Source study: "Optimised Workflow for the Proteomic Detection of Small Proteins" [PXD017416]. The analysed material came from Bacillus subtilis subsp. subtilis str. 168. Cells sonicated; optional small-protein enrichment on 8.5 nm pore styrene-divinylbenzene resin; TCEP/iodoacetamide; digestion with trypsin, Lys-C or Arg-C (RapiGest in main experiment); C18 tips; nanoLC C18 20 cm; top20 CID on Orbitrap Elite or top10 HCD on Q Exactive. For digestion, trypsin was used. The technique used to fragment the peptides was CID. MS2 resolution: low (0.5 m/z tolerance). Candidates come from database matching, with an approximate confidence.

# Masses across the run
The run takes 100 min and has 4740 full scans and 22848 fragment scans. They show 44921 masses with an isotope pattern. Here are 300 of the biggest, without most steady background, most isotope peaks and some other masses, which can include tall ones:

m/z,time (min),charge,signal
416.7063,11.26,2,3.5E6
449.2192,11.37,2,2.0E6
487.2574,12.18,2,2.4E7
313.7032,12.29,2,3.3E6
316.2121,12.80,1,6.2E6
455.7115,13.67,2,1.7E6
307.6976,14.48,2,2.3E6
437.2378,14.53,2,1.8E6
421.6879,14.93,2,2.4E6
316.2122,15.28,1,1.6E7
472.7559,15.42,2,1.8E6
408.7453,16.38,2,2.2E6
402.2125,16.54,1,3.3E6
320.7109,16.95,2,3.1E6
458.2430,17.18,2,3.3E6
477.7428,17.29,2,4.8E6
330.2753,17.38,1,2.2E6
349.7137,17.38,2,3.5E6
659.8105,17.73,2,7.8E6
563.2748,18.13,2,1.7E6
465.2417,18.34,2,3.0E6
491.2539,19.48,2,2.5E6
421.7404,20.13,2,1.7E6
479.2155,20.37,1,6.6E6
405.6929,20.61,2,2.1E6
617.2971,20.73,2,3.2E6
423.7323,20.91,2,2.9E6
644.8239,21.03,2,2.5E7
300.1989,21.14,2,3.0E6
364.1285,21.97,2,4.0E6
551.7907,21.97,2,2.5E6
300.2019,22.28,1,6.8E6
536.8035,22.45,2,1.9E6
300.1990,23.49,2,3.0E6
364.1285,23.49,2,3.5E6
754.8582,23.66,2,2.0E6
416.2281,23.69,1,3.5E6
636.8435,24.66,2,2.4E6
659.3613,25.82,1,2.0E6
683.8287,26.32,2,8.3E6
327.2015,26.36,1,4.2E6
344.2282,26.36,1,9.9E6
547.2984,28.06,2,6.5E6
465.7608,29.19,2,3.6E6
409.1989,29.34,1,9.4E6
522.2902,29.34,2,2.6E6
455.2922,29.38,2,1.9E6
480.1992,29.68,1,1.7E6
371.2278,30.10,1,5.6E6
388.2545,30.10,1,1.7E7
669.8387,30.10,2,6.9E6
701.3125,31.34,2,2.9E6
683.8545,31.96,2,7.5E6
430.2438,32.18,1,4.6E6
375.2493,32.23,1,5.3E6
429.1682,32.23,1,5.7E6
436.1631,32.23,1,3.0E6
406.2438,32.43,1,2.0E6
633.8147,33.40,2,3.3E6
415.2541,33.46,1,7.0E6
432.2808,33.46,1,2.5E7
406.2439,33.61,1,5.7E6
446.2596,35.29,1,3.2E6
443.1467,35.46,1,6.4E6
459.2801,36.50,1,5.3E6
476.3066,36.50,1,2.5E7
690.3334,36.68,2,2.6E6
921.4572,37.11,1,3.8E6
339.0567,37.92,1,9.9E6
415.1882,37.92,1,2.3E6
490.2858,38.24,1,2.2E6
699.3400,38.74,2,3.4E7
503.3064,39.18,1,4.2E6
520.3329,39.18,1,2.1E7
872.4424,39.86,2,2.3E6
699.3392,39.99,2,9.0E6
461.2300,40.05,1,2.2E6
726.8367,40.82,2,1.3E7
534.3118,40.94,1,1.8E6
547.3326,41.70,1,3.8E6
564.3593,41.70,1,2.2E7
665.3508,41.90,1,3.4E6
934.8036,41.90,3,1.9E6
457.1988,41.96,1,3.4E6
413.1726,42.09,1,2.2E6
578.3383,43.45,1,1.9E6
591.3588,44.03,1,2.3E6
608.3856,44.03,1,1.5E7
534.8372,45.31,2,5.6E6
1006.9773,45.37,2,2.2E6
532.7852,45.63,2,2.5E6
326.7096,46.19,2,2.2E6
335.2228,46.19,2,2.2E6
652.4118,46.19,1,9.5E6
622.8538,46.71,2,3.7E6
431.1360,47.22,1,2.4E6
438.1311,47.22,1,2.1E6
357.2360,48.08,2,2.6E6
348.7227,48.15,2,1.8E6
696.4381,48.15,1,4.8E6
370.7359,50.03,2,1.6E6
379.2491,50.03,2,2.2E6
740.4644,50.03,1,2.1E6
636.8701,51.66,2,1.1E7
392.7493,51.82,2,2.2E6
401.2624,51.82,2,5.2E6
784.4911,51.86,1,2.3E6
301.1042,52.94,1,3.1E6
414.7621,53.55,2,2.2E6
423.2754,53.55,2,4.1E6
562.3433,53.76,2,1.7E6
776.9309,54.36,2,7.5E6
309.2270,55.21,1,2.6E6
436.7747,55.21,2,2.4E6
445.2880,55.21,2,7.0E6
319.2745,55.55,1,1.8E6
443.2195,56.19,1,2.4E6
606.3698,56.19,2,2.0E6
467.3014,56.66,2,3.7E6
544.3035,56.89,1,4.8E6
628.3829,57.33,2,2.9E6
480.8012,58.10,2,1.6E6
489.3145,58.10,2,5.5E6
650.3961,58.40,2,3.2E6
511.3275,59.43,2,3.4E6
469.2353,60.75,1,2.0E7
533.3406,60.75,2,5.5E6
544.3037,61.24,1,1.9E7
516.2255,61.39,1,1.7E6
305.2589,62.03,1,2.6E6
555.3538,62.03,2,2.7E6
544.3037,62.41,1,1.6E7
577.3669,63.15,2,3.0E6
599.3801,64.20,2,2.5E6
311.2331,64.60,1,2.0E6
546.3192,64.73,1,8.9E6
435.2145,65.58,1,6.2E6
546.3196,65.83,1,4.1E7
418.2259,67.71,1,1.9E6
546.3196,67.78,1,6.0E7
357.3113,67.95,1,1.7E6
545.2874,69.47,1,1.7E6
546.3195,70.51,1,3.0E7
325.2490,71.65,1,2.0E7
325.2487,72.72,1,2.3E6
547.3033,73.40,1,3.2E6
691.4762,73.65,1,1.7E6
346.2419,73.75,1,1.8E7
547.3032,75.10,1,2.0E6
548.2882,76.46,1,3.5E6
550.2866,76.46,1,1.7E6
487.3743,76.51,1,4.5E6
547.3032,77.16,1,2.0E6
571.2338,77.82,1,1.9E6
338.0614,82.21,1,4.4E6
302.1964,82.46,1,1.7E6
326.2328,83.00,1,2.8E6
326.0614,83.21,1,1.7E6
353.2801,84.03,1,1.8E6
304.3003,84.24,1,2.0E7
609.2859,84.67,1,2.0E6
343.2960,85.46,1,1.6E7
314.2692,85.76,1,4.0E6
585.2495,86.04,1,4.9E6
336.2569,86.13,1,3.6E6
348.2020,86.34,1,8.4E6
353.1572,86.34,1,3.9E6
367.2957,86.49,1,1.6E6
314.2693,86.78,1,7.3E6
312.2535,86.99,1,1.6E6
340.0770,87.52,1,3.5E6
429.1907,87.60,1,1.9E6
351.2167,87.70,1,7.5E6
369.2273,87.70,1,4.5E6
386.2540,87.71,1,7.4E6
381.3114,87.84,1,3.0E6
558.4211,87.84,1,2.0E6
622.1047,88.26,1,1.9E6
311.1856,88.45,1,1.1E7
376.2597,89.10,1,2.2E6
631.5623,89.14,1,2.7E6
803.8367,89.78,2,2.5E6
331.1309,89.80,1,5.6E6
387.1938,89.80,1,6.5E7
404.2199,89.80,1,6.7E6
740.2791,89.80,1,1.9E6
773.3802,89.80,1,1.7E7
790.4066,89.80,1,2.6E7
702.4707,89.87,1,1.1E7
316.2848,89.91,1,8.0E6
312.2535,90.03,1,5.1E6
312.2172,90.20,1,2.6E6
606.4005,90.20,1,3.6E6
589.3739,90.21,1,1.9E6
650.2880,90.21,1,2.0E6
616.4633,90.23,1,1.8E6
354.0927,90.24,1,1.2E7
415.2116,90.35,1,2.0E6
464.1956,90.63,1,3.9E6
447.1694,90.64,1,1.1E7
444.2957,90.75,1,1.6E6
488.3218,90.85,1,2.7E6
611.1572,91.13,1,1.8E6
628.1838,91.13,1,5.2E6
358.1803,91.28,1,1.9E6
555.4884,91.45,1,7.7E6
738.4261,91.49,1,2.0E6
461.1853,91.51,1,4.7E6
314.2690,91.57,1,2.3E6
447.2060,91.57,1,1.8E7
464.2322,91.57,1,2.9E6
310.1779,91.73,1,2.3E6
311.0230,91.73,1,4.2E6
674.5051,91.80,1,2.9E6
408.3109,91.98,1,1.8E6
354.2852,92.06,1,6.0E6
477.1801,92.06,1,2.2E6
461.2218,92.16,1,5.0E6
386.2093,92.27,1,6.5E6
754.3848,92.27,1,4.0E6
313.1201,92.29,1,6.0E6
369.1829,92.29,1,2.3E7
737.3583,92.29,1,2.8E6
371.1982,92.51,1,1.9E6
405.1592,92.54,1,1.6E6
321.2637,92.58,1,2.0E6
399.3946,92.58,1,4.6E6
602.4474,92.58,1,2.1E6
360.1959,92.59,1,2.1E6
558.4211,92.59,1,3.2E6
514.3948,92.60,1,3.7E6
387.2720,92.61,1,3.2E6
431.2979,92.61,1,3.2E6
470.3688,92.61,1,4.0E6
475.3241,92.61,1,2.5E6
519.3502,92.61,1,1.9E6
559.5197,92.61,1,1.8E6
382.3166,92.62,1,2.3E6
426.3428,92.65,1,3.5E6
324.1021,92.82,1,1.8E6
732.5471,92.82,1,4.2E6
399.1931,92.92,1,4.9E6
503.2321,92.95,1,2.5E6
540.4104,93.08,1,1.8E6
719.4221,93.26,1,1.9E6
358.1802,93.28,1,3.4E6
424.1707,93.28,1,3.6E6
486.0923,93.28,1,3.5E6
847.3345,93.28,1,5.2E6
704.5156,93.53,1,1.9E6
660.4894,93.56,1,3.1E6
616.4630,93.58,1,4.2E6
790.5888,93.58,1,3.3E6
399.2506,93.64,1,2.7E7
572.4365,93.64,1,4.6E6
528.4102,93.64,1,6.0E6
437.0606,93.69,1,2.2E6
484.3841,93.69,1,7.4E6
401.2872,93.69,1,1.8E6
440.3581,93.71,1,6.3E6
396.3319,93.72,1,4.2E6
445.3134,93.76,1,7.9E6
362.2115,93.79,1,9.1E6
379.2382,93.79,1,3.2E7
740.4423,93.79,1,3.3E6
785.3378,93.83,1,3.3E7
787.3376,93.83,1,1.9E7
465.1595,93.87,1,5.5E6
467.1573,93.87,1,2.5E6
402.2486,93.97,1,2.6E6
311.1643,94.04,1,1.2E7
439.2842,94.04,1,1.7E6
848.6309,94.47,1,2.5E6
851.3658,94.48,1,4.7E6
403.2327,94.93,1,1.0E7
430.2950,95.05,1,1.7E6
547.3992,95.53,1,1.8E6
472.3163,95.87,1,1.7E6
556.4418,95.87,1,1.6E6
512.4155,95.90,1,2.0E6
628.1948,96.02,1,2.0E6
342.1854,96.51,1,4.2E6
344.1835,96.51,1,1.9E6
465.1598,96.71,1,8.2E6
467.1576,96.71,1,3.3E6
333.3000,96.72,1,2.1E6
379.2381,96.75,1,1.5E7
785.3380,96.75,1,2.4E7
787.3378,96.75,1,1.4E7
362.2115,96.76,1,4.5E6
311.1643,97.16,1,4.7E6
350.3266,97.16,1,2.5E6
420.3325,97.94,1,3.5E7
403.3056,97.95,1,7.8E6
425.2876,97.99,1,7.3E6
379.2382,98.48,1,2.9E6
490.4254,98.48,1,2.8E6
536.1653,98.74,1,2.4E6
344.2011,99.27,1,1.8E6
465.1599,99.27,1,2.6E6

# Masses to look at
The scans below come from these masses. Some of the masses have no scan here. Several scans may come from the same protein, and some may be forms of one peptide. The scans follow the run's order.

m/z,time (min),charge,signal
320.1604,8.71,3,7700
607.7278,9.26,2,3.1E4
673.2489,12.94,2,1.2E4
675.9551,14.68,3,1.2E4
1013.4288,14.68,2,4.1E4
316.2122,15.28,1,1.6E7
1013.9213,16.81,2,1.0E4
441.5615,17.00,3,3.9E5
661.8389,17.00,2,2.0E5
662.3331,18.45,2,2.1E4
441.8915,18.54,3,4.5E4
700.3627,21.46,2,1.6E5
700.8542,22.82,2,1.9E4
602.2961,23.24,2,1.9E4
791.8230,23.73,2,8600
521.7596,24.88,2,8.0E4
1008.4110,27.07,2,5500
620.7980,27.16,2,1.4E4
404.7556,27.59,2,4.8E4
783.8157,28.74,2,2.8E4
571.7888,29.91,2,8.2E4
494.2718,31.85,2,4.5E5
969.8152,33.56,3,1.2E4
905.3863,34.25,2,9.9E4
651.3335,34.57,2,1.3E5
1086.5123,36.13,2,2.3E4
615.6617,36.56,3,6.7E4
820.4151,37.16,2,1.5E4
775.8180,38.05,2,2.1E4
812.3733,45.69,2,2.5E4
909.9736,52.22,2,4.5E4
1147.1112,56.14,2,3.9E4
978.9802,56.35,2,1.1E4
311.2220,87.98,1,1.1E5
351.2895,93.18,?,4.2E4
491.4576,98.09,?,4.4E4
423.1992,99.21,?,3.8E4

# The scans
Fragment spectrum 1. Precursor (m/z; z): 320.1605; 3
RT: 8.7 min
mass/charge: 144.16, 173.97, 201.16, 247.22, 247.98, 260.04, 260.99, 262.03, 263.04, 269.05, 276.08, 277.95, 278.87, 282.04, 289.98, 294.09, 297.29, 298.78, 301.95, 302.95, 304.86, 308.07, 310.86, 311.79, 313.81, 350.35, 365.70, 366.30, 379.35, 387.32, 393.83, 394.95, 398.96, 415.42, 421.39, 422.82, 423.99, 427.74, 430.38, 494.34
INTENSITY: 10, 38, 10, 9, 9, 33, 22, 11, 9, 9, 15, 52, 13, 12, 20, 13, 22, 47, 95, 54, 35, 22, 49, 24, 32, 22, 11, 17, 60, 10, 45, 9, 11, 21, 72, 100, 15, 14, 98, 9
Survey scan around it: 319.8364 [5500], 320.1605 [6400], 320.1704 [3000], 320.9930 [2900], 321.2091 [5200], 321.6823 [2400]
Fragment matches: 294.09 -> y2 +M[Oxidation]K, 494.34 -> y4 +AE, 297.29 -> y5++ +V, 365.70 -> y6++ +H, 430.38 -> y7++ +E, 201.16 -> a2
Shortlist:
* VEHVAEM[Oxidation]K (50%)

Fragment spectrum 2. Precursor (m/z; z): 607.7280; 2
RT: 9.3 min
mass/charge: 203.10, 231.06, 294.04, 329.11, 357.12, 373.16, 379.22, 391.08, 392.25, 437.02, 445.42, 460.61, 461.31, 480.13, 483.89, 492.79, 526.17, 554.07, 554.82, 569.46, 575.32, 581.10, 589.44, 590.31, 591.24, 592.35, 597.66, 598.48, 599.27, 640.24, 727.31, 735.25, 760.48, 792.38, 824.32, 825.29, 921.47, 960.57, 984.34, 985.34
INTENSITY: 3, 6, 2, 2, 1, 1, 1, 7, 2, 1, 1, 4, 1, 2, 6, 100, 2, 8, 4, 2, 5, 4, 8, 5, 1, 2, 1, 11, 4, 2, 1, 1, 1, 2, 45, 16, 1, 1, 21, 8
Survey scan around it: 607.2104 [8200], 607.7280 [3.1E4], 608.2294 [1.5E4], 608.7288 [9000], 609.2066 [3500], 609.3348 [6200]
Fragment matches: 294.04 -> y2 +M[Oxidation]K, 480.13 -> y4 +GE, 824.32 -> y7 +PSC[Carbamidomethyl], 984.34 -> y8 +C[Carbamidomethyl], 492.79 -> y8++, 231.06 -> b2 +TE, 391.08 -> b3 +C[Carbamidomethyl], 575.32 -> b5 +PS, 735.25 -> b6 +C[Carbamidomethyl], 203.10 -> a2, 598.48 -> precursor-H2O++, 392.25 -> b3 isotope, 825.29 -> y7 isotope, 985.34 -> y8 isotope
Shortlist:
* TEC[Carbamidomethyl]PSC[Carbamidomethyl]GEM[Oxidation]K (99%)

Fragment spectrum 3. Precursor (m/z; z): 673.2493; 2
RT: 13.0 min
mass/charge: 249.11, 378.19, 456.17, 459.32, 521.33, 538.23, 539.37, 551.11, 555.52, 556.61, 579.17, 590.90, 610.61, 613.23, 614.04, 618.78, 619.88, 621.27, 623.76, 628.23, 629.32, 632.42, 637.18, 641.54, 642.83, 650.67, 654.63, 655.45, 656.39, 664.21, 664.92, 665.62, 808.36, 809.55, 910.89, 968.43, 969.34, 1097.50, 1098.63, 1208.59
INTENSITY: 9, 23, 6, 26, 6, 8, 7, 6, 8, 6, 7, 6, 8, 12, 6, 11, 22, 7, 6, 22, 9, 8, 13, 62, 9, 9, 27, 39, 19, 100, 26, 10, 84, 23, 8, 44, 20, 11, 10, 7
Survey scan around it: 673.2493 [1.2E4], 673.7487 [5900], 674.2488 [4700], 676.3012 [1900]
Fragment matches: 808.36 -> y7, 968.43 -> y8 +C[Carbamidomethyl], 1097.50 -> y9 +E, 249.11 -> b2 +M[Oxidation]T, 378.19 -> b3 +E, 538.23 -> b4 +C[Carbamidomethyl], 590.90 -> y10-H2O++, 664.21 -> precursor-H2O++, 809.55 -> y7 isotope, 969.34 -> y8 isotope
Shortlist:
* M[Oxidation]TEC[Carbamidomethyl]PSC[Carbamidomethyl]GEMK (65%)

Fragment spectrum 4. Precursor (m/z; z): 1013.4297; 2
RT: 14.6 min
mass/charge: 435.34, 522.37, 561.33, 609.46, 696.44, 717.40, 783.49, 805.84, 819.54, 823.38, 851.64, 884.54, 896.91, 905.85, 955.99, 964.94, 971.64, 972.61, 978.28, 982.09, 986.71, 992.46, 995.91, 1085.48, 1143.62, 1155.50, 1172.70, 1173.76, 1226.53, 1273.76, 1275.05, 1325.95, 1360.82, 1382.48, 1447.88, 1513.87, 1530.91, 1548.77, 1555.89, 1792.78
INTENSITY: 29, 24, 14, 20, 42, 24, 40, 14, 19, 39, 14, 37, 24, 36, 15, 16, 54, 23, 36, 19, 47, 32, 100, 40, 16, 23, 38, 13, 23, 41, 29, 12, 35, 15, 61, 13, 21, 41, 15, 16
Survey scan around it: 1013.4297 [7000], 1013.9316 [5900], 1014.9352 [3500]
Fragment matches: 435.34 -> y4, 522.37 -> y5 +S, 609.46 -> y6 +S, 696.44 -> y7 +S, 783.49 -> y8 +S, 884.54 -> y9 +T, 971.64 -> y10 +S, 1085.48 -> y11 +N, 1172.70 -> y12 +S, 1273.76 -> y13 +T, 1360.82 -> y14 +S, 1447.88 -> y15 +S, 1548.77 -> y16 +T, 905.85 -> y18++ +FN, 955.99 -> y19++ +T, 1792.78 -> b18, 561.33 -> b5-H2O, 1226.53 -> b12-NH3, 972.61 -> y10 isotope, 1173.76 -> y12 isotope
Shortlist:
* DTFNTSSTSNSTSSSSSNSK (99%)

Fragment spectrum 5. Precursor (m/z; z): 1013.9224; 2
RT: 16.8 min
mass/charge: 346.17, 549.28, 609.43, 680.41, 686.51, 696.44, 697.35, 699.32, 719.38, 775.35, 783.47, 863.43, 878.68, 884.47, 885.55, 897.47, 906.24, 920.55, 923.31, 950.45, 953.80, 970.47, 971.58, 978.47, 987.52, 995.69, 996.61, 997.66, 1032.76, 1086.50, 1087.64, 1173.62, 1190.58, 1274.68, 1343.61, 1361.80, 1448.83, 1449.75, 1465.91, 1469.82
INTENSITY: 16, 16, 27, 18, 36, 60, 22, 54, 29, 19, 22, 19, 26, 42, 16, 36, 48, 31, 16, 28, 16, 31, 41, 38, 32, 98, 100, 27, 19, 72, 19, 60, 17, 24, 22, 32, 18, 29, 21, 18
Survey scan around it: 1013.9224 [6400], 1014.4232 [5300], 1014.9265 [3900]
Against scan 4, the neutral mass is about 0.99 Da heavier. The peaks in common include scan 4's y6, y7, y8, y9, y10 and y18++.
Fragment matches: 609.43 -> y6, 696.44 -> y7 +S, 783.47 -> y8 +S, 884.47 -> y9 +T, 971.58 -> y10 +S, 1086.50 -> y11 +N[Deamidated], 1173.62 -> y12 +S, 1274.68 -> y13 +T, 1361.80 -> y14 +S, 1448.83 -> y15 +S, 775.35 -> y16++ +T, 906.24 -> y18++ +FN, 1343.61 -> y14-H2O, 346.17 -> b3-H2O, 697.35 -> y7 isotope, 885.55 -> y9 isotope, 1087.64 -> y11 isotope
Shortlist:
* DTFNTSSTSN[Deamidated]STSSSSSNSK (98%)

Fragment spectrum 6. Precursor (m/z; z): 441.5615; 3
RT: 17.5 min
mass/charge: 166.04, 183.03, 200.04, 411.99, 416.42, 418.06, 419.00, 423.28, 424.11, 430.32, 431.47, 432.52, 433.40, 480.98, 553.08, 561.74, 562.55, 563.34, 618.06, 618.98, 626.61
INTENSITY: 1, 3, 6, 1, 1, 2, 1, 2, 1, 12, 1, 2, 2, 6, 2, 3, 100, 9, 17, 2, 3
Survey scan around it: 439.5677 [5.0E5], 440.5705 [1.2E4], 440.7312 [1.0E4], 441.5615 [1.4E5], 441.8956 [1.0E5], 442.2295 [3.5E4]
Fragment matches: 480.98 -> y8++, 562.55 -> y9++ +Y, 626.61 -> y10++ +Q, 418.06 -> y10+++, 200.04 -> b2 +AQ, 183.03 -> b2-NH3
Shortlist:
* AQYEEIAQRSK (90%)

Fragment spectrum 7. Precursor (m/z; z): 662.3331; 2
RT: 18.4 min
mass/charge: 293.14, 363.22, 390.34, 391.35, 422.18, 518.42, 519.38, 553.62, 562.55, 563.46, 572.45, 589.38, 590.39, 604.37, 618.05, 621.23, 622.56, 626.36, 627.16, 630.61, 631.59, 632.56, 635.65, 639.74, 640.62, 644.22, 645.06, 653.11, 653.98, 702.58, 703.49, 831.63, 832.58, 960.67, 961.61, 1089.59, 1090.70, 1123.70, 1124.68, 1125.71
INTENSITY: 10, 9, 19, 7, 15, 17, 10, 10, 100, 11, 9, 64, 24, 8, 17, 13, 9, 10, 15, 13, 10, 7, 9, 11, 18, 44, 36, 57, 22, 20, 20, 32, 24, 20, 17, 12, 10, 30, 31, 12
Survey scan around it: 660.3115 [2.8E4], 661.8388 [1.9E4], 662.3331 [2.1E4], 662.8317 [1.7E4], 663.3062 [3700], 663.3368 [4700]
Fragment matches: 390.34 -> y3 +RSK, 519.38 -> y4 +Q[Deamidated], 590.39 -> y5 +A, 703.49 -> y6 +I, 832.58 -> y7 +E, 961.61 -> y8 +E, 1124.68 -> y9 +Y, 627.16 -> y10++ +Q, 363.22 -> b3 +AQY, 621.23 -> b5 +EE, 589.38 -> b10++, 572.45 -> y5-H2O, 618.05 -> y10-H2O++, 604.37 -> b5-NH3, 653.11 -> precursor-H2O++, 1125.71 -> y9 isotope
Shortlist:
* AQYEEIAQ[Deamidated]RSK (65%)
* AQYEEIAQR[Deamidated]SK (10%)
* AQYEEIAQRSK at M+1 (10%)

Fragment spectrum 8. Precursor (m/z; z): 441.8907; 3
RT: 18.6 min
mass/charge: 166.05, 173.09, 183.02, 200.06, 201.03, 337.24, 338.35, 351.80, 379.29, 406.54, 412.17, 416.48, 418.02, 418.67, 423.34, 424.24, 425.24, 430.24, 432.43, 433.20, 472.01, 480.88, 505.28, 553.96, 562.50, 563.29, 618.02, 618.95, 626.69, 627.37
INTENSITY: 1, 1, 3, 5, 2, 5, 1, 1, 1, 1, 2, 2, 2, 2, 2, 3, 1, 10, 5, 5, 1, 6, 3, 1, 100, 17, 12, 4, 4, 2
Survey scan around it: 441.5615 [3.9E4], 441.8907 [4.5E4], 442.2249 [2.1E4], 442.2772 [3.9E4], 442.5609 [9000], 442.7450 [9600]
Compared with scan 6, this peptide measures about 0.99 Da heavier. Recurring here: scan 6's y8++, y9++ and y10++.
Fragment matches: 480.88 -> y8++, 562.50 -> y9++ +Y, 626.69 -> y10++ +Q[Deamidated], 618.02 -> y10-H2O++
Shortlist:
* AQ[Deamidated]YEEIAQRSK (55%)
* AQYEEIAQ[Deamidated]RSK (30%)
* AQYEEIAQRSK at M+1 (10%)

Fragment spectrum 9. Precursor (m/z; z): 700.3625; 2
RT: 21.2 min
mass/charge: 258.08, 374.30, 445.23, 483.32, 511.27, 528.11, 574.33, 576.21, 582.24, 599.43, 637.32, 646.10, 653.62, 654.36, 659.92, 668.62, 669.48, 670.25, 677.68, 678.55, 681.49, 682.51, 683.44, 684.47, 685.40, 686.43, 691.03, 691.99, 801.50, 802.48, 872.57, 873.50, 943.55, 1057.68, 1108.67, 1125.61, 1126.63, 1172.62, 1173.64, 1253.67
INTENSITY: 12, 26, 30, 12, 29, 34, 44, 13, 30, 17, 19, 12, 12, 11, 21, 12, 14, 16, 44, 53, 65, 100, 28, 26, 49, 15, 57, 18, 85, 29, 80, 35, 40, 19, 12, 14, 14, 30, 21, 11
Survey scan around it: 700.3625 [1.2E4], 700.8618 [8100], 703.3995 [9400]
Fragment matches: 374.30 -> y3 +VQK, 445.23 -> y4 +A, 574.33 -> y5 +E, 801.50 -> y7 +VQ, 872.57 -> y8 +A, 943.55 -> y9 +A, 1057.68 -> y10 +N, 1172.62 -> y11 +D, 528.11 -> b5, 599.43 -> b6 +A, 1125.61 -> b11, 1253.67 -> b12 +Q, 258.08 -> y2-NH3, 685.40 -> y6-NH3, 511.27 -> b5-NH3, 582.24 -> b6-NH3, 691.03 -> precursor-H2O++, 686.43 -> y6-NH3 isotope, 802.48 -> y7 isotope, 873.50 -> y8 isotope, 1173.64 -> y11 isotope
Shortlist:
* LNDNAAVQEAVQK (99%)

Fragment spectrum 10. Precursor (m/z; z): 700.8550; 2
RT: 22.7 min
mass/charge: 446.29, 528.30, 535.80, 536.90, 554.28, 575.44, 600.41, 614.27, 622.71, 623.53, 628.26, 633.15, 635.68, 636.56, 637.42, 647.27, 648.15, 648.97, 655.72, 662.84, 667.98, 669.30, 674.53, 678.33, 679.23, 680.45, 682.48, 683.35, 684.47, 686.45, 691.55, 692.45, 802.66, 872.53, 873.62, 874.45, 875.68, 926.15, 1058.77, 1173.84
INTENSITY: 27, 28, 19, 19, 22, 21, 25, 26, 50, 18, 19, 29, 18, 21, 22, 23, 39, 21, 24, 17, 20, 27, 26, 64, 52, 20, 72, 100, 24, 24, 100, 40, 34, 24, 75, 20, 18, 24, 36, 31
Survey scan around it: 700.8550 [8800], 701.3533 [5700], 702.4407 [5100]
Fragment matches: 446.29 -> y4, 575.44 -> y5 +E, 802.66 -> y7 +VQ, 873.62 -> y8 +A, 1058.77 -> y10 +NA, 1173.84 -> y11 +D, 528.30 -> b5, 686.45 -> y6-NH3, 691.55 -> precursor-H2O++, 874.45 -> y8 isotope
Shortlist:
* LNDNAAVQEAVQ[Deamidated]K (95%)

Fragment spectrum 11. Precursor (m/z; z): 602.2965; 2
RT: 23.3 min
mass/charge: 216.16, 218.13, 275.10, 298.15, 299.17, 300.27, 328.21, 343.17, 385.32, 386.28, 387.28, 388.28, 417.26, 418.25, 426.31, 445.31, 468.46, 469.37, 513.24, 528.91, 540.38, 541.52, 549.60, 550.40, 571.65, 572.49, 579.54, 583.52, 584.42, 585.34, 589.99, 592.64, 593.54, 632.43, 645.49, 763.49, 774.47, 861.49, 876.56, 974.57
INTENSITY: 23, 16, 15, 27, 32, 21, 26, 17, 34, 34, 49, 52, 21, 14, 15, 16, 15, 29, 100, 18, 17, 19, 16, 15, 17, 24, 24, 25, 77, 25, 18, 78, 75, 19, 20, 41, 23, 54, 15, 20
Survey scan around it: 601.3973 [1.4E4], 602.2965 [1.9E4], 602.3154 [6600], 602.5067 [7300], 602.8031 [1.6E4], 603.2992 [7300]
Fragment matches: 445.31 -> y4, 645.49 -> y6 +AE, 774.47 -> y7 +E, 861.49 -> y8 +S, 974.57 -> y9 +L, 343.17 -> b3 +NDL
Shortlist:
* NDLSEAEAINK (99%)

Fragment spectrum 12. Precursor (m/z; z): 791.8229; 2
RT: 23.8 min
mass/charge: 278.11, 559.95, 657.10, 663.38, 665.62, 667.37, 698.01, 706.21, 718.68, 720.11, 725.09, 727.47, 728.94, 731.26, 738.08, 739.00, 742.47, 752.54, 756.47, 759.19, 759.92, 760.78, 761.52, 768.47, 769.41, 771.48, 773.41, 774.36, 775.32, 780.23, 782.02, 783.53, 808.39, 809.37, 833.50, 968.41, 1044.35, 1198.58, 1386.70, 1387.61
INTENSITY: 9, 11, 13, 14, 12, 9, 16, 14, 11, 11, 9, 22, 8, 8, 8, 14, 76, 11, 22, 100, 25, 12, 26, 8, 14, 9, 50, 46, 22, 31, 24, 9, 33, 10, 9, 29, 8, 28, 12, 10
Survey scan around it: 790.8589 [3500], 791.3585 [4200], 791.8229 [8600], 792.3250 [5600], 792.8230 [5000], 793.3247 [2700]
Fragment matches: 278.11 -> y2 +MK, 808.39 -> y7, 968.41 -> y8 +C[Carbamidomethyl], 1198.58 -> y10 +TE, 665.62 -> y11++ +M, 1386.70 -> y12 +G, 742.47 -> y13++ +P, 809.37 -> y7 isotope, 1387.61 -> y12 isotope
Shortlist:
* VPGMTEC[Carbamidomethyl]PSC[Carbamidomethyl]GEMK (99%)

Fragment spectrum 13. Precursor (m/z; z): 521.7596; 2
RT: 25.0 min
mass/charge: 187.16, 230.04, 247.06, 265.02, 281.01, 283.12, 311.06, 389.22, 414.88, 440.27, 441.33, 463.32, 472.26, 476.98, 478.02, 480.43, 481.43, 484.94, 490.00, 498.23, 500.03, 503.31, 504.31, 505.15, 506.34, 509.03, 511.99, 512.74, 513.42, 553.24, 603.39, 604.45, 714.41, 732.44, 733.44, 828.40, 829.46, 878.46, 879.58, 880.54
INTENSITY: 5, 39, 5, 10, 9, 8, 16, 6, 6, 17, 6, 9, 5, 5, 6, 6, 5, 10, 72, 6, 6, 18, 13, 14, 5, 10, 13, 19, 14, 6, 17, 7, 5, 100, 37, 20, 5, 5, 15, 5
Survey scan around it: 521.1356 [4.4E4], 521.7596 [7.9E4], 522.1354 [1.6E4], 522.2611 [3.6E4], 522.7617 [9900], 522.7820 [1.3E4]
Fragment matches: 389.22 -> y3 +IEK, 490.00 -> y4 +T, 603.39 -> y5 +L, 732.44 -> y6 +E, 879.58 -> y7 +M[Oxidation], 311.06 -> b2 +YM[Oxidation], 553.24 -> b4 +EL, 472.26 -> y4-H2O, 714.41 -> y6-H2O, 878.46 -> b7-H2O, 283.12 -> a2, 440.27 -> b3 or y7++, 512.74 -> precursor-H2O++, 604.45 -> y5 isotope, 733.44 -> y6 isotope, 880.54 -> y7 isotope
Shortlist:
* YM[Oxidation]ELTIEK (99%)

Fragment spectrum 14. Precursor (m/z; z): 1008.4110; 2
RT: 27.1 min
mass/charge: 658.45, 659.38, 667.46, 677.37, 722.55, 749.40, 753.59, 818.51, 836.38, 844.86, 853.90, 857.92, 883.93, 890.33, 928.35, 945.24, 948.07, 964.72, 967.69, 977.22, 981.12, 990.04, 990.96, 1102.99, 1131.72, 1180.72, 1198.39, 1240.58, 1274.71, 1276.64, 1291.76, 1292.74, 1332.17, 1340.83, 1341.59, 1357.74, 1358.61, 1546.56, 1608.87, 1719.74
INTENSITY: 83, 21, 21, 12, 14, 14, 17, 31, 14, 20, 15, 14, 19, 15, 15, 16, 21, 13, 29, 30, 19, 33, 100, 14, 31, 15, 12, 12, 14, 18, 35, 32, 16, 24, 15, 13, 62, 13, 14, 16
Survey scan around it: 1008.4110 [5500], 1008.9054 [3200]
Fragment matches: 658.45 -> y6, 818.51 -> y7 +C[Carbamidomethyl], 1131.72 -> y10 +LEA, 1291.76 -> y11 +C[Carbamidomethyl], 1358.61 -> b11, 1274.71 -> y11-NH3, 659.38 -> y6 isotope, 1292.74 -> y11 isotope
Shortlist:
* C[Carbamidomethyl]M[Oxidation]TC[Carbamidomethyl]GVC[Carbamidomethyl]LEAC[Carbamidomethyl]PNVNSK (90%)

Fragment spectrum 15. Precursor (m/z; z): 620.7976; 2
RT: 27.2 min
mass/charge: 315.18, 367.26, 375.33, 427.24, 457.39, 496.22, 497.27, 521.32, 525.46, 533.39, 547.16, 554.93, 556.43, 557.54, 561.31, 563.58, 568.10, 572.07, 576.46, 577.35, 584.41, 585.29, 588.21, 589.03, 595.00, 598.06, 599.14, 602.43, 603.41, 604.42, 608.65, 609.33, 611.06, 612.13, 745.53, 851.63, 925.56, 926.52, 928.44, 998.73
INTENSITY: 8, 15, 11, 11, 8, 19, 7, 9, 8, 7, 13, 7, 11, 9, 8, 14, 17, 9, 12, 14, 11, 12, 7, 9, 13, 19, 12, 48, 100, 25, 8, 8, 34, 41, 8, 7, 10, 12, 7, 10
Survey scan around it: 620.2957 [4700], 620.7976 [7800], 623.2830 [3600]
Fragment matches: 367.26 -> y3 +YGK, 496.22 -> y4 +E, 609.33 -> y5 +L, 851.63 -> y7 +EL, 998.73 -> y8 +M[Oxidation], 745.53 -> b6, 554.93 -> y9-H2O++, 612.13 -> precursor-H2O++, 497.27 -> y4 isotope
Shortlist:
* NQM[Oxidation]ELLEYGK (99%)

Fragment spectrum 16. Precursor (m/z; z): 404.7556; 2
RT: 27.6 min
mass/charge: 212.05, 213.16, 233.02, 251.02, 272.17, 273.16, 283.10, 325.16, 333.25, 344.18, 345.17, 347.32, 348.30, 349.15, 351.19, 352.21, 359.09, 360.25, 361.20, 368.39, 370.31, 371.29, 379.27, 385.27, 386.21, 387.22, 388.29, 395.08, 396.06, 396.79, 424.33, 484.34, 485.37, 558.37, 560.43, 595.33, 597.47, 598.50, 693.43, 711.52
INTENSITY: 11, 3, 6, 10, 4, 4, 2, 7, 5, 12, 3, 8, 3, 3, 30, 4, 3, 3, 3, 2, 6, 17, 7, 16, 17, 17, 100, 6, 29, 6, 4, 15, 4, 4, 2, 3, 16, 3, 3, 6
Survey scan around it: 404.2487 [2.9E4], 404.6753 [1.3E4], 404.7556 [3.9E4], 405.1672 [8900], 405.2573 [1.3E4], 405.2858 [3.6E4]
Fragment matches: 272.17 -> y2 +RP, 385.27 -> y3 +I, 484.34 -> y4 +V, 597.47 -> y5 +L, 711.52 -> y6 +N, 212.05 -> b2 +PN, 325.16 -> b3 +L, 424.33 -> b4 +V, 693.43 -> b6 +IR, 396.06 -> precursor-H2O++, 485.37 -> y4 isotope, 598.50 -> y5 isotope
Shortlist:
* PNLVIRP (99%)

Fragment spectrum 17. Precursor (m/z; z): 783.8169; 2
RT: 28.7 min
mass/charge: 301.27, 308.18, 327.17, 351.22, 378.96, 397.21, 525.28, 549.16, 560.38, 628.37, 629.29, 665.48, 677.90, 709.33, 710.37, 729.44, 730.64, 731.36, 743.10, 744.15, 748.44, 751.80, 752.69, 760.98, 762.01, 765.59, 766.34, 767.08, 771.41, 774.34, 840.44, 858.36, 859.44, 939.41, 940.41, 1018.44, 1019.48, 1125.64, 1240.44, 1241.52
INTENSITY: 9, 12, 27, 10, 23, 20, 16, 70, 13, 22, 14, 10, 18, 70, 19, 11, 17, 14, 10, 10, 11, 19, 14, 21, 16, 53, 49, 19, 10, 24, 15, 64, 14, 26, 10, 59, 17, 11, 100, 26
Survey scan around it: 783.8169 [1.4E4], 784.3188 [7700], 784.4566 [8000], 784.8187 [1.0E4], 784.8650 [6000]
Fragment matches: 549.16 -> y5, 709.33 -> y6 +C[Carbamidomethyl], 939.41 -> y8 +TE, 1240.44 -> y11 +PGM[Oxidation], 327.17 -> b3 +LNV, 628.37 -> b6 +PGM[Oxidation], 729.44 -> b7 +T, 858.36 -> b8 +E, 1018.44 -> b9 +C[Carbamidomethyl], 840.44 -> b8-H2O, 710.37 -> y6 isotope, 859.44 -> b8 isotope, 940.41 -> y8 isotope, 1019.48 -> b9 isotope, 1241.52 -> y11 isotope
Shortlist:
* LNVPGM[Oxidation]TEC[Carbamidomethyl]PSC[Carbamidomethyl]GE (90%)

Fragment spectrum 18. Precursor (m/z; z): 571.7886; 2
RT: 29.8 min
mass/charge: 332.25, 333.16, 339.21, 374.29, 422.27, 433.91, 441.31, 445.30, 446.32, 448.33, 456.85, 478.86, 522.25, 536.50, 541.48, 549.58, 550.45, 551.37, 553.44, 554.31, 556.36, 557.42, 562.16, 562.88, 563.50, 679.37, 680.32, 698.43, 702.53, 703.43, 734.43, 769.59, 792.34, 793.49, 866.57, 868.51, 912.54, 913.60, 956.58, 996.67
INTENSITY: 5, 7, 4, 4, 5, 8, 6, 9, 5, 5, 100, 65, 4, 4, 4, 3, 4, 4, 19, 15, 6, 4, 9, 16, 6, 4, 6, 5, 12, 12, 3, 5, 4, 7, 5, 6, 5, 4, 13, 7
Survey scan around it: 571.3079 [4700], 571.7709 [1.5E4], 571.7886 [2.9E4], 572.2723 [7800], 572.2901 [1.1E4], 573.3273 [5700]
Fragment matches: 374.29 -> y3 +VQK, 445.30 -> y4 +A, 702.53 -> y6 +QE, 912.54 -> y8 +PL, 456.85 -> y8++, 441.31 -> b4, 698.43 -> b6 +QE, 769.59 -> b7 +A, 868.51 -> b8 +V, 996.67 -> b9 +Q, 556.36 -> y5-H2O, 551.37 -> b5-H2O, 680.32 -> b6-H2O, 562.88 -> precursor-H2O++, 913.60 -> y8 isotope
Shortlist:
* DDPLQEAVQK (99%)

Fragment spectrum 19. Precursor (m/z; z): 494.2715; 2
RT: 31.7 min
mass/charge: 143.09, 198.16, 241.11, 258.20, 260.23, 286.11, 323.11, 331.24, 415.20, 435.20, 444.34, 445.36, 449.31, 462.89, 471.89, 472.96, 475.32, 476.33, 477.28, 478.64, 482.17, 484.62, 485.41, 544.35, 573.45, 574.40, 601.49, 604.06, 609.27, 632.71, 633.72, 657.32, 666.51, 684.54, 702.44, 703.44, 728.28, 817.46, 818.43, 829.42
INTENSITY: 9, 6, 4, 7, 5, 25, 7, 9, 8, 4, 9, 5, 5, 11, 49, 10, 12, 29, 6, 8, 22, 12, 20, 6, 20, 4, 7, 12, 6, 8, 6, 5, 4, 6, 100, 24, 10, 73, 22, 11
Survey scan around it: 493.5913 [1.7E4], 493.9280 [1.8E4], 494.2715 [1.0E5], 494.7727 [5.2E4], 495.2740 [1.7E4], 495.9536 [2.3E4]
Fragment matches: 260.23 -> y2 +LK, 331.24 -> y3 +A, 444.34 -> y4 +L, 573.45 -> y5 +E, 702.44 -> y6 +E, 286.11 -> b2 +ID[Carbamidomethyl], 415.20 -> b3 +E, 544.35 -> b4 +E, 657.32 -> b5 +L, 728.28 -> b6 +A, 684.54 -> y6-H2O, 258.20 -> a2, 485.41 -> precursor-H2O++, 574.40 -> y5 isotope, 703.44 -> y6 isotope
Shortlist:
* ID[Carbamidomethyl]EELALK (55%)

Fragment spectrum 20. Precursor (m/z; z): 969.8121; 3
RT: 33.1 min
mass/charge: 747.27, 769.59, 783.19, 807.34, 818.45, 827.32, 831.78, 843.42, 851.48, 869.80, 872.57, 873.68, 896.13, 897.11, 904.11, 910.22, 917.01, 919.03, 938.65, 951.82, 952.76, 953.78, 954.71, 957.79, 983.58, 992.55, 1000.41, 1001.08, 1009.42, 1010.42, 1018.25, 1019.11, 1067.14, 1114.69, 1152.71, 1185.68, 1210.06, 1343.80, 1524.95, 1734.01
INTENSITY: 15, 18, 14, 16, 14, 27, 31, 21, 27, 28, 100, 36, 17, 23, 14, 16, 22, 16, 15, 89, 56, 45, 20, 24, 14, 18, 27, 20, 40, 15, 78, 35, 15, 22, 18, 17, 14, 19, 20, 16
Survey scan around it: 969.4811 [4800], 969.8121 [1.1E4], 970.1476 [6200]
Fragment matches: 872.57 -> y10, 1000.41 -> y11 +Q, 1114.69 -> y12 +N, 1185.68 -> y13 +A, 1343.80 -> y15 +SA, 747.27 -> b14++, 897.11 -> b18++, 1018.25 -> b20++ +NQ, 1152.71 -> b23++ +PGD, 1210.06 -> b25++ +GG, 983.58 -> y11-NH3, 992.55 -> a9, 873.68 -> y10 isotope
Shortlist:
* IGSNLYRESLNSGTASAANQPGDGGTGALK at M+1 (55%)
* IGSN[Deamidated]LYRESLNSGTASAANQPGDGGTGALK (15%)
* IGSNLYRESLN[Deamidated]SGTASAANQPGDGGTGALK (15%)

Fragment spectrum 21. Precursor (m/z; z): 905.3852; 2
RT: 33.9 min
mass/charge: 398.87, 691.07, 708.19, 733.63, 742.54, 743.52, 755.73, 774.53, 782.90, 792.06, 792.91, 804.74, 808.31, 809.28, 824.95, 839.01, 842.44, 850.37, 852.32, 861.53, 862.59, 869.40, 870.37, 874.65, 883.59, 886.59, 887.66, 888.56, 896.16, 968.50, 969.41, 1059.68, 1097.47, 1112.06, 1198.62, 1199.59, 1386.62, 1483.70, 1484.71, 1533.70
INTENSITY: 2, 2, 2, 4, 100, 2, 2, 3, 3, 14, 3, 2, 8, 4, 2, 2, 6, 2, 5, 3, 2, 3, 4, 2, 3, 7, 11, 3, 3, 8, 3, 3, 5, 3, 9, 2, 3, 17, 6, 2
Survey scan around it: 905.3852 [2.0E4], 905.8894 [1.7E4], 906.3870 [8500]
Against scan 12, this peptide measures about 227.12 Da heavier. The peaks in common include scan 12's y7, y8, y10 and y13++.
Fragment matches: 808.31 -> y7, 968.50 -> y8 +C[Carbamidomethyl], 1097.47 -> y9 +E, 1198.62 -> y10 +T, 1483.70 -> y13 +PGM, 742.54 -> y13++, 792.06 -> y14++ +V, 842.44 -> b8, 782.90 -> y14-H2O++, 809.28 -> y7 isotope, 969.41 -> y8 isotope, 1199.59 -> y10 isotope, 1484.71 -> y13 isotope
Shortlist:
* LNVPGMTEC[Carbamidomethyl]PSC[Carbamidomethyl]GEMK (90%)

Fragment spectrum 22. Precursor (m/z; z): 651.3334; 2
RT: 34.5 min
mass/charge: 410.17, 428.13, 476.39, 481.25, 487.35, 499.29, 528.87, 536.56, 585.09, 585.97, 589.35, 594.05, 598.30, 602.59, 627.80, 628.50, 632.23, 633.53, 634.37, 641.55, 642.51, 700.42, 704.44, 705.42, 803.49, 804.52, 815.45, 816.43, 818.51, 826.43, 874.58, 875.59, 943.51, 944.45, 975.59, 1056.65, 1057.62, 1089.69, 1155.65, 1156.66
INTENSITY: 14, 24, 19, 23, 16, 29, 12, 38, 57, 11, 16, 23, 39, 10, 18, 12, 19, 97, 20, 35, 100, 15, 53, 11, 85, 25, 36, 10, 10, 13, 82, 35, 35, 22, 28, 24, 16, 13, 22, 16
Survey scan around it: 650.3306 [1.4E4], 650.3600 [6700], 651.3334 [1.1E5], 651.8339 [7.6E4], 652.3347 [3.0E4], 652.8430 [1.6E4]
Fragment matches: 476.39 -> y4, 589.35 -> y5 +I, 704.44 -> y6 +D, 803.49 -> y7 +V, 874.58 -> y8 +A, 975.59 -> y9 +T, 1089.69 -> y10 +N, 594.05 -> y11++ +P, 428.13 -> b4, 499.29 -> b5 +A, 598.30 -> b6 +V, 826.43 -> b8 +DI, 1155.65 -> b11 +SEI, 410.17 -> b4-H2O, 481.25 -> b5-H2O, 642.51 -> precursor-H2O++, 705.42 -> y6 isotope, 804.52 -> y7 isotope, 875.59 -> y8 isotope, 1156.66 -> b11 isotope
Shortlist:
* DPNTAVDISEIK (99%)

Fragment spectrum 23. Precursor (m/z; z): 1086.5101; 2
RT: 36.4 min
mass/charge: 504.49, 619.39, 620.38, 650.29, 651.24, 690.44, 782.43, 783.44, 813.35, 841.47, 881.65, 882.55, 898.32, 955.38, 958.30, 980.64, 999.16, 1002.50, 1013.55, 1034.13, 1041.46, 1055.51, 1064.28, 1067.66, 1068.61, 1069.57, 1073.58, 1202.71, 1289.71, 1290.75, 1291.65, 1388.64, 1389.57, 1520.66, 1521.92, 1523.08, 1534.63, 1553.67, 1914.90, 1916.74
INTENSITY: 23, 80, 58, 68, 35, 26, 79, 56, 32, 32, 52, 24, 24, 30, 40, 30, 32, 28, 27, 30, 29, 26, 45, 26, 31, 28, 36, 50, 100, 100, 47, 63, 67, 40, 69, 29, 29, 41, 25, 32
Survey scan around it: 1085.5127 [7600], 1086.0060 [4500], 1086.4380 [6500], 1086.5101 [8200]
Fragment matches: 841.47 -> y15++, 1002.50 -> b8, 1073.58 -> b9 +A, 1289.71 -> b11 +DT, 1055.51 -> b9-H2O, 1534.63 -> b13-NH3, 1290.75 -> b11 isotope
Shortlist:
* MTWAIRWGADTMMDLSTGK at M+1 (55%)

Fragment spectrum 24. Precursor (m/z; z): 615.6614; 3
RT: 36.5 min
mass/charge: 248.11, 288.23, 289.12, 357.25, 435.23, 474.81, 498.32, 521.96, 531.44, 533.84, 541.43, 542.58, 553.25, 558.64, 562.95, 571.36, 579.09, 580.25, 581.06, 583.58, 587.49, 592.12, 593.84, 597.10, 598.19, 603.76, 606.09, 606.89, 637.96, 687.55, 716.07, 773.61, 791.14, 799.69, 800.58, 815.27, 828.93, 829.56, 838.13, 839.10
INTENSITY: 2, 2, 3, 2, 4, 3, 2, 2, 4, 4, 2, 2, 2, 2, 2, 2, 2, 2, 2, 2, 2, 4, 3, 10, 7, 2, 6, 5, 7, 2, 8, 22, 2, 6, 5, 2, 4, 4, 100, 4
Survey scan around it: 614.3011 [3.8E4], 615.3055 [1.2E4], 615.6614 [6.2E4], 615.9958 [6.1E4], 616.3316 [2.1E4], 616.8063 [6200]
Fragment matches: 248.11 -> y2 +TK, 474.81 -> y9++, 531.44 -> y10++ +I, 581.06 -> y11++ +V, 637.96 -> y12++ +N, 687.55 -> y13++ +V, 716.07 -> y14++ +G, 773.61 -> y15++ +D, 838.13 -> y16++ +E, 571.36 -> b6, 799.69 -> b16++
Shortlist:
* AVEDGVNVIGLTRGTDTK (99%)

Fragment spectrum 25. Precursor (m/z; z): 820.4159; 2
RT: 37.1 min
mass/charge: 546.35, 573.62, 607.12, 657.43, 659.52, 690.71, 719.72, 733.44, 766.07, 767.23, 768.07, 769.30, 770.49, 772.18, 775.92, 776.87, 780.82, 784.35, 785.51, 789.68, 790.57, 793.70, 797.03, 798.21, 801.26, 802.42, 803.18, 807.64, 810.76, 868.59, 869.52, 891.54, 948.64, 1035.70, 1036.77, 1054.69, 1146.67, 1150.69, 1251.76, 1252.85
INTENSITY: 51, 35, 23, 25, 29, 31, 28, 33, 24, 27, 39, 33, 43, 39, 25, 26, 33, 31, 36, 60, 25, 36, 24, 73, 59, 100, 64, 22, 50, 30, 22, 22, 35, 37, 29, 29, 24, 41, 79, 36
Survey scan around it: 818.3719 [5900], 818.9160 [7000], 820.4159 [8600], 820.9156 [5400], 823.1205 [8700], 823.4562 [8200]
Fragment matches: 546.35 -> y5, 659.52 -> y6 +L, 790.57 -> y7 +M, 891.54 -> y8 +T, 948.64 -> y9 +G, 1035.70 -> y10 +S, 1150.69 -> y11 +D, 1251.76 -> y12 +T, 719.72 -> y14++ +SV, 1036.77 -> y10 isotope, 1252.85 -> y12 isotope
Shortlist:
* TTSVTDSGTMLTQLGK (99%)

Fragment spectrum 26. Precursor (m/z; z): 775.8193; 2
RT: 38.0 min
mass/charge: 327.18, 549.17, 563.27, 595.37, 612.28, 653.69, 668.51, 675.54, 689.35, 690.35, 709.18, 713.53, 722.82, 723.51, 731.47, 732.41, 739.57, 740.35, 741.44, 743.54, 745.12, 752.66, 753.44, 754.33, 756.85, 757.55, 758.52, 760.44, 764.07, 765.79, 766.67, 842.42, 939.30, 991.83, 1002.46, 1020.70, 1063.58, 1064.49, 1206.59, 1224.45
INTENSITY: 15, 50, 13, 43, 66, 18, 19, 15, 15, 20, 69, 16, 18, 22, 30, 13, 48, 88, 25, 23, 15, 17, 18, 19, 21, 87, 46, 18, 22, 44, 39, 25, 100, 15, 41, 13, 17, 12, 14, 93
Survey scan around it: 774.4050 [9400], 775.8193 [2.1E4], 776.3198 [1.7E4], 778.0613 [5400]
Compared with scan 17, this peptide measures about 16.00 Da lighter. Recurring here: scan 17's b3, y5, y6 and y8. Shifted by that mass: scan 17's b6 to 612.28, b8 to 842.42, b9 to 1002.46, y11 to 1224.45.
Fragment matches: 549.17 -> y5, 709.18 -> y6 +C[Carbamidomethyl], 939.30 -> y8 +TE, 1224.45 -> y11 +PGM, 327.18 -> b3 +LNV, 612.28 -> b6 +PGM, 842.42 -> b8 +TE, 1002.46 -> b9 +C[Carbamidomethyl], 595.37 -> b6-NH3
Shortlist:
* LNVPGMTEC[Carbamidomethyl]PSC[Carbamidomethyl]GE (90%)

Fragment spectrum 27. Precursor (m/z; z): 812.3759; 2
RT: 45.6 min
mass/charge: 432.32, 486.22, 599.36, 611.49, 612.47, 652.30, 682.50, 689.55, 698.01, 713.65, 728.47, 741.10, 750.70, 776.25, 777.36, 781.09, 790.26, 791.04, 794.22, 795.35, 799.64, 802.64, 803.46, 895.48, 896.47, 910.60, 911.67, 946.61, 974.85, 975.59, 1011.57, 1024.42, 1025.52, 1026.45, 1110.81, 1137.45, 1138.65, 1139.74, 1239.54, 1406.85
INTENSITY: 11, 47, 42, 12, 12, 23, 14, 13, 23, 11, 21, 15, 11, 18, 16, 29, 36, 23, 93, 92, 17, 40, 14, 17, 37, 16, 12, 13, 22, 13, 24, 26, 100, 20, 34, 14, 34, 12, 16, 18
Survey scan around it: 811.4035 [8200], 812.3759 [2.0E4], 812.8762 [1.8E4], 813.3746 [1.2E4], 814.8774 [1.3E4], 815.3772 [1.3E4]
Fragment matches: 432.32 -> y4, 652.30 -> y6 +GY, 896.47 -> y8 +DQ[Deamidated], 1025.52 -> y9 +E, 1138.65 -> y10 +I, 486.22 -> b5, 599.36 -> b6 +I, 728.47 -> b7 +E, 1406.85 -> b13, 689.55 -> y13-H2O++, 1011.57 -> b10-H2O, 1026.45 -> y9 isotope, 1139.74 -> y10 isotope
Shortlist:
* DIADAIEDQ[Deamidated]GYDVAK (98%)

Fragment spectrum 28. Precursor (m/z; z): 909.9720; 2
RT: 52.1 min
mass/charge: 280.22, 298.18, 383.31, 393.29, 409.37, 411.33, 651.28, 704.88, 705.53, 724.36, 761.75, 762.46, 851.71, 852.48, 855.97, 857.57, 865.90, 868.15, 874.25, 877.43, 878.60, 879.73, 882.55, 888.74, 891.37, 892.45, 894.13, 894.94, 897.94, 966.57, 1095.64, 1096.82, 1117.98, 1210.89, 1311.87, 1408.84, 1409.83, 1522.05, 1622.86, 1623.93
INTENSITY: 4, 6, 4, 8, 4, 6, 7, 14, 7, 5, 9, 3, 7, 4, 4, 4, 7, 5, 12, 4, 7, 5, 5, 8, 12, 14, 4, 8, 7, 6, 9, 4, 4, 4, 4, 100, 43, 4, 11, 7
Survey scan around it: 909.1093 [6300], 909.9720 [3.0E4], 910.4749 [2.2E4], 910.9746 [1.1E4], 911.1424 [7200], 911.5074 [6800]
Fragment matches: 409.37 -> y3 +YVK, 651.28 -> y5 +LE, 851.71 -> y7 +SI, 966.57 -> y8 +D, 1095.64 -> y9 +E, 1408.84 -> y12 +PTD, 704.88 -> y12++, 761.75 -> y13++ +L, 1622.86 -> y14 +T, 298.18 -> b3 +PVT, 411.33 -> b4 +L, 724.36 -> b7 +PTD, 280.22 -> b3-H2O, 393.29 -> b4-H2O, 383.31 -> a4, 1096.82 -> y9 isotope, 1409.83 -> y12 isotope, 1623.93 -> y14 isotope
Shortlist:
* PVTLPTDEDSILEYVK (99%)

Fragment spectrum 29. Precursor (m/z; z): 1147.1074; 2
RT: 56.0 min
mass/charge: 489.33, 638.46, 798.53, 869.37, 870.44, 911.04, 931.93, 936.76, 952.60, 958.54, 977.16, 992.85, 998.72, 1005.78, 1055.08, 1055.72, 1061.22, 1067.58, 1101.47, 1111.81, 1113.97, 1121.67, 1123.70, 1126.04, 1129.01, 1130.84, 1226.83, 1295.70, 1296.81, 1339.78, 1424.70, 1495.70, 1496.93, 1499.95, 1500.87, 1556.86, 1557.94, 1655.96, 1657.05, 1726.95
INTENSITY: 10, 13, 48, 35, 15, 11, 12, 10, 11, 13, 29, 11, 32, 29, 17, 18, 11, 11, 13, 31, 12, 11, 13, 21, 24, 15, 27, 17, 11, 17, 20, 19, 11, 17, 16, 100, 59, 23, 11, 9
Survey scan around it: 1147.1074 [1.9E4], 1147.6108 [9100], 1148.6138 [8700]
Fragment matches: 489.33 -> y4, 798.53 -> y7 +PVI, 869.37 -> y8 +A, 998.72 -> y9 +E, 1111.81 -> y10 +I, 1226.83 -> y11 +D, 1339.78 -> y12 +I, 1499.95 -> y13 +C[Carbamidomethyl], 1556.86 -> y14 +G, 1655.96 -> y15 +V, 1726.95 -> y16 +A, 977.16 -> y18++ +PE, 1005.78 -> y19++ +G, 1055.08 -> y20++ +V, 638.46 -> b7, 1067.58 -> b11, 1295.70 -> b13 +DI, 1424.70 -> b14 +E, 1495.70 -> b15 +A, 870.44 -> y8 isotope, 1296.81 -> b13 isotope, 1500.87 -> y13 isotope, 1557.94 -> y14 isotope, 1657.05 -> y15 isotope
Shortlist:
* IAVGPEAVGC[Carbamidomethyl]IDIEAPVIDNLK (99%)

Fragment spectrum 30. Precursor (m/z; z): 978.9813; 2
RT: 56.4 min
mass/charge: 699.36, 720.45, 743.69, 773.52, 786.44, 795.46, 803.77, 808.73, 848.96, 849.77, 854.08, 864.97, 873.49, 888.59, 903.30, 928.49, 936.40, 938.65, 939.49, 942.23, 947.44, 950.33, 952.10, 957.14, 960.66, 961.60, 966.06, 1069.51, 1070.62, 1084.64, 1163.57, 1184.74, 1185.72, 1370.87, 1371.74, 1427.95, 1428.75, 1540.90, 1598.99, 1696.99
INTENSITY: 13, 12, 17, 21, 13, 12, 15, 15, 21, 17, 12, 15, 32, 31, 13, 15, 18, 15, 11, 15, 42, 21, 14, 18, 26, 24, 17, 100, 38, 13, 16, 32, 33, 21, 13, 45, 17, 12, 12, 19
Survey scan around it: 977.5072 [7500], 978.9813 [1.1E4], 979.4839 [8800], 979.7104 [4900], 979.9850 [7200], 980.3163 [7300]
Fragment matches: 699.36 -> y7, 786.44 -> y8 +S, 873.49 -> y9 +S, 1069.51 -> y11 +PV, 1184.74 -> y12 +D, 1370.87 -> y13 +W, 1427.95 -> y14 +G, 1540.90 -> y15 +L, 1696.99 -> y17 +VG, 848.96 -> y17++, 773.52 -> b7, 888.59 -> b8 +D, 1084.64 -> b10 +PV, 1070.62 -> y11 isotope, 1371.74 -> y13 isotope
Shortlist:
* LM[Oxidation]VGLGWDPVSSGGGFFSK (99%)

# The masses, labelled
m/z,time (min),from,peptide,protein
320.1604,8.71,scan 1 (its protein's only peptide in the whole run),VEHVAEM[Oxidation]K (uncertain),"thrB, if the peptide is right (rests on one peptide)"
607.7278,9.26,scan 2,TEC[Carbamidomethyl]PSC[Carbamidomethyl]GEM[Oxidation]K,rpmF
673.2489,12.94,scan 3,M[Oxidation]TEC[Carbamidomethyl]PSC[Carbamidomethyl]GEMK (uncertain),"rpmF, if the peptide is right"
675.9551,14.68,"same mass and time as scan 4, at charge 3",DTFNTSSTSNSTSSSSSNSK,prsA
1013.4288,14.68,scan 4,DTFNTSSTSNSTSSSSSNSK,prsA
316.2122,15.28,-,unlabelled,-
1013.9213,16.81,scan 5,DTFNTSSTSN[Deamidated]STSSSSSNSK,prsA
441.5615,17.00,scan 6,AQYEEIAQRSK,"KRT2 of Homo sapiens (or a close relative), a contaminant"
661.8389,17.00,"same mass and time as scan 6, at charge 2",AQYEEIAQRSK,"KRT2 of Homo sapiens (or a close relative), a contaminant"
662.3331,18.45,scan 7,AQYEEIAQ[Deamidated]RSK (modification uncertain),"KRT2 of Homo sapiens (or a close relative), a contaminant"
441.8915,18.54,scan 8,AQ[Deamidated]YEEIAQRSK (modification uncertain),"KRT2 of Homo sapiens (or a close relative), a contaminant"
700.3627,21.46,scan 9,LNDNAAVQEAVQK,prsA
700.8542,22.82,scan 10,LNDNAAVQEAVQ[Deamidated]K,prsA
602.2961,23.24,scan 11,NDLSEAEAINK,thiC
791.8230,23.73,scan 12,VPGMTEC[Carbamidomethyl]PSC[Carbamidomethyl]GEMK,rpmF
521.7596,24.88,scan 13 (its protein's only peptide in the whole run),YM[Oxidation]ELTIEK,purS (rests on one peptide)
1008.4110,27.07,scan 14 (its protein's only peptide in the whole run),C[Carbamidomethyl]M[Oxidation]TC[Carbamidomethyl]GVC[Carbamidomethyl]LEAC[Carbamidomethyl]PNVNSK,sdhB (rests on one peptide)
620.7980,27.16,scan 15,NQM[Oxidation]ELLEYGK,yceH
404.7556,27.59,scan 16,PNLVIRP,glpX
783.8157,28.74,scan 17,LNVPGM[Oxidation]TEC[Carbamidomethyl]PSC[Carbamidomethyl]GE,rpmF
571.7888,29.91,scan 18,DDPLQEAVQK,sspJ
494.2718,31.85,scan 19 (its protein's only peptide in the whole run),ID[Carbamidomethyl]EELALK (uncertain),"rpsP, if the peptide is right (rests on one peptide)"
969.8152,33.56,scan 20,IGSNLYRESLNSGTASAANQPGDGGTGALK at M+1 (modification uncertain),flgG
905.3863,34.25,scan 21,LNVPGMTEC[Carbamidomethyl]PSC[Carbamidomethyl]GEMK,rpmF
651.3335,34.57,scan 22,DPNTAVDISEIK,thrC
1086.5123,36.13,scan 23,MTWAIRWGADTMMDLSTGK at M+1 (uncertain),"thiC, if the peptide is right"
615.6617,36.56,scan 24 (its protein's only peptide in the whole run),AVEDGVNVIGLTRGTDTK,mtrB (rests on one peptide)
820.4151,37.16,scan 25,TTSVTDSGTMLTQLGK,yceH
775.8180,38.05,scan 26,LNVPGMTEC[Carbamidomethyl]PSC[Carbamidomethyl]GE,rpmF
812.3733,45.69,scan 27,DIADAIEDQ[Deamidated]GYDVAK,copZ
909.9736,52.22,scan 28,PVTLPTDEDSILEYVK,thrC
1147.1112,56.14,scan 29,IAVGPEAVGC[Carbamidomethyl]IDIEAPVIDNLK,glpX
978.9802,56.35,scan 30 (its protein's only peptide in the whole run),LM[Oxidation]VGLGWDPVSSGGGFFSK,yceC (rests on one peptide)
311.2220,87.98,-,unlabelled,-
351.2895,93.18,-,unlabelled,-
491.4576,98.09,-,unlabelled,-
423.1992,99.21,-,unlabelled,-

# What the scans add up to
- Scans 2, 12, 17, 21 and 26: 4 peptides of Large ribosomal subunit protein bL32 (rpmF, O34687). These scans cover residues 22-37 of its 59 residues. Scan 3 may belong here too.
- Scans 4, 5, 9 and 10: 2 peptides of Foldase protein PrsA (prsA, P24327). These scans cover residues 245-257 and 273-292 of its 292 residues.
- Scans 15 and 25: 2 peptides of Uncharacterized protein YceH (yceH, O34833). These scans cover residues 46-55 and 74-89 of its 363 residues.
- Scans 16 and 29: 2 peptides of Fructose-1,6-bisphosphatase class 2 (glpX, Q03224). These scans cover residues 123-144 and 315-321 of its 321 residues.
- Scans 22 and 28: 2 peptides of Threonine synthase (thrC, P04990). These scans cover residues 320-347 of its 352 residues.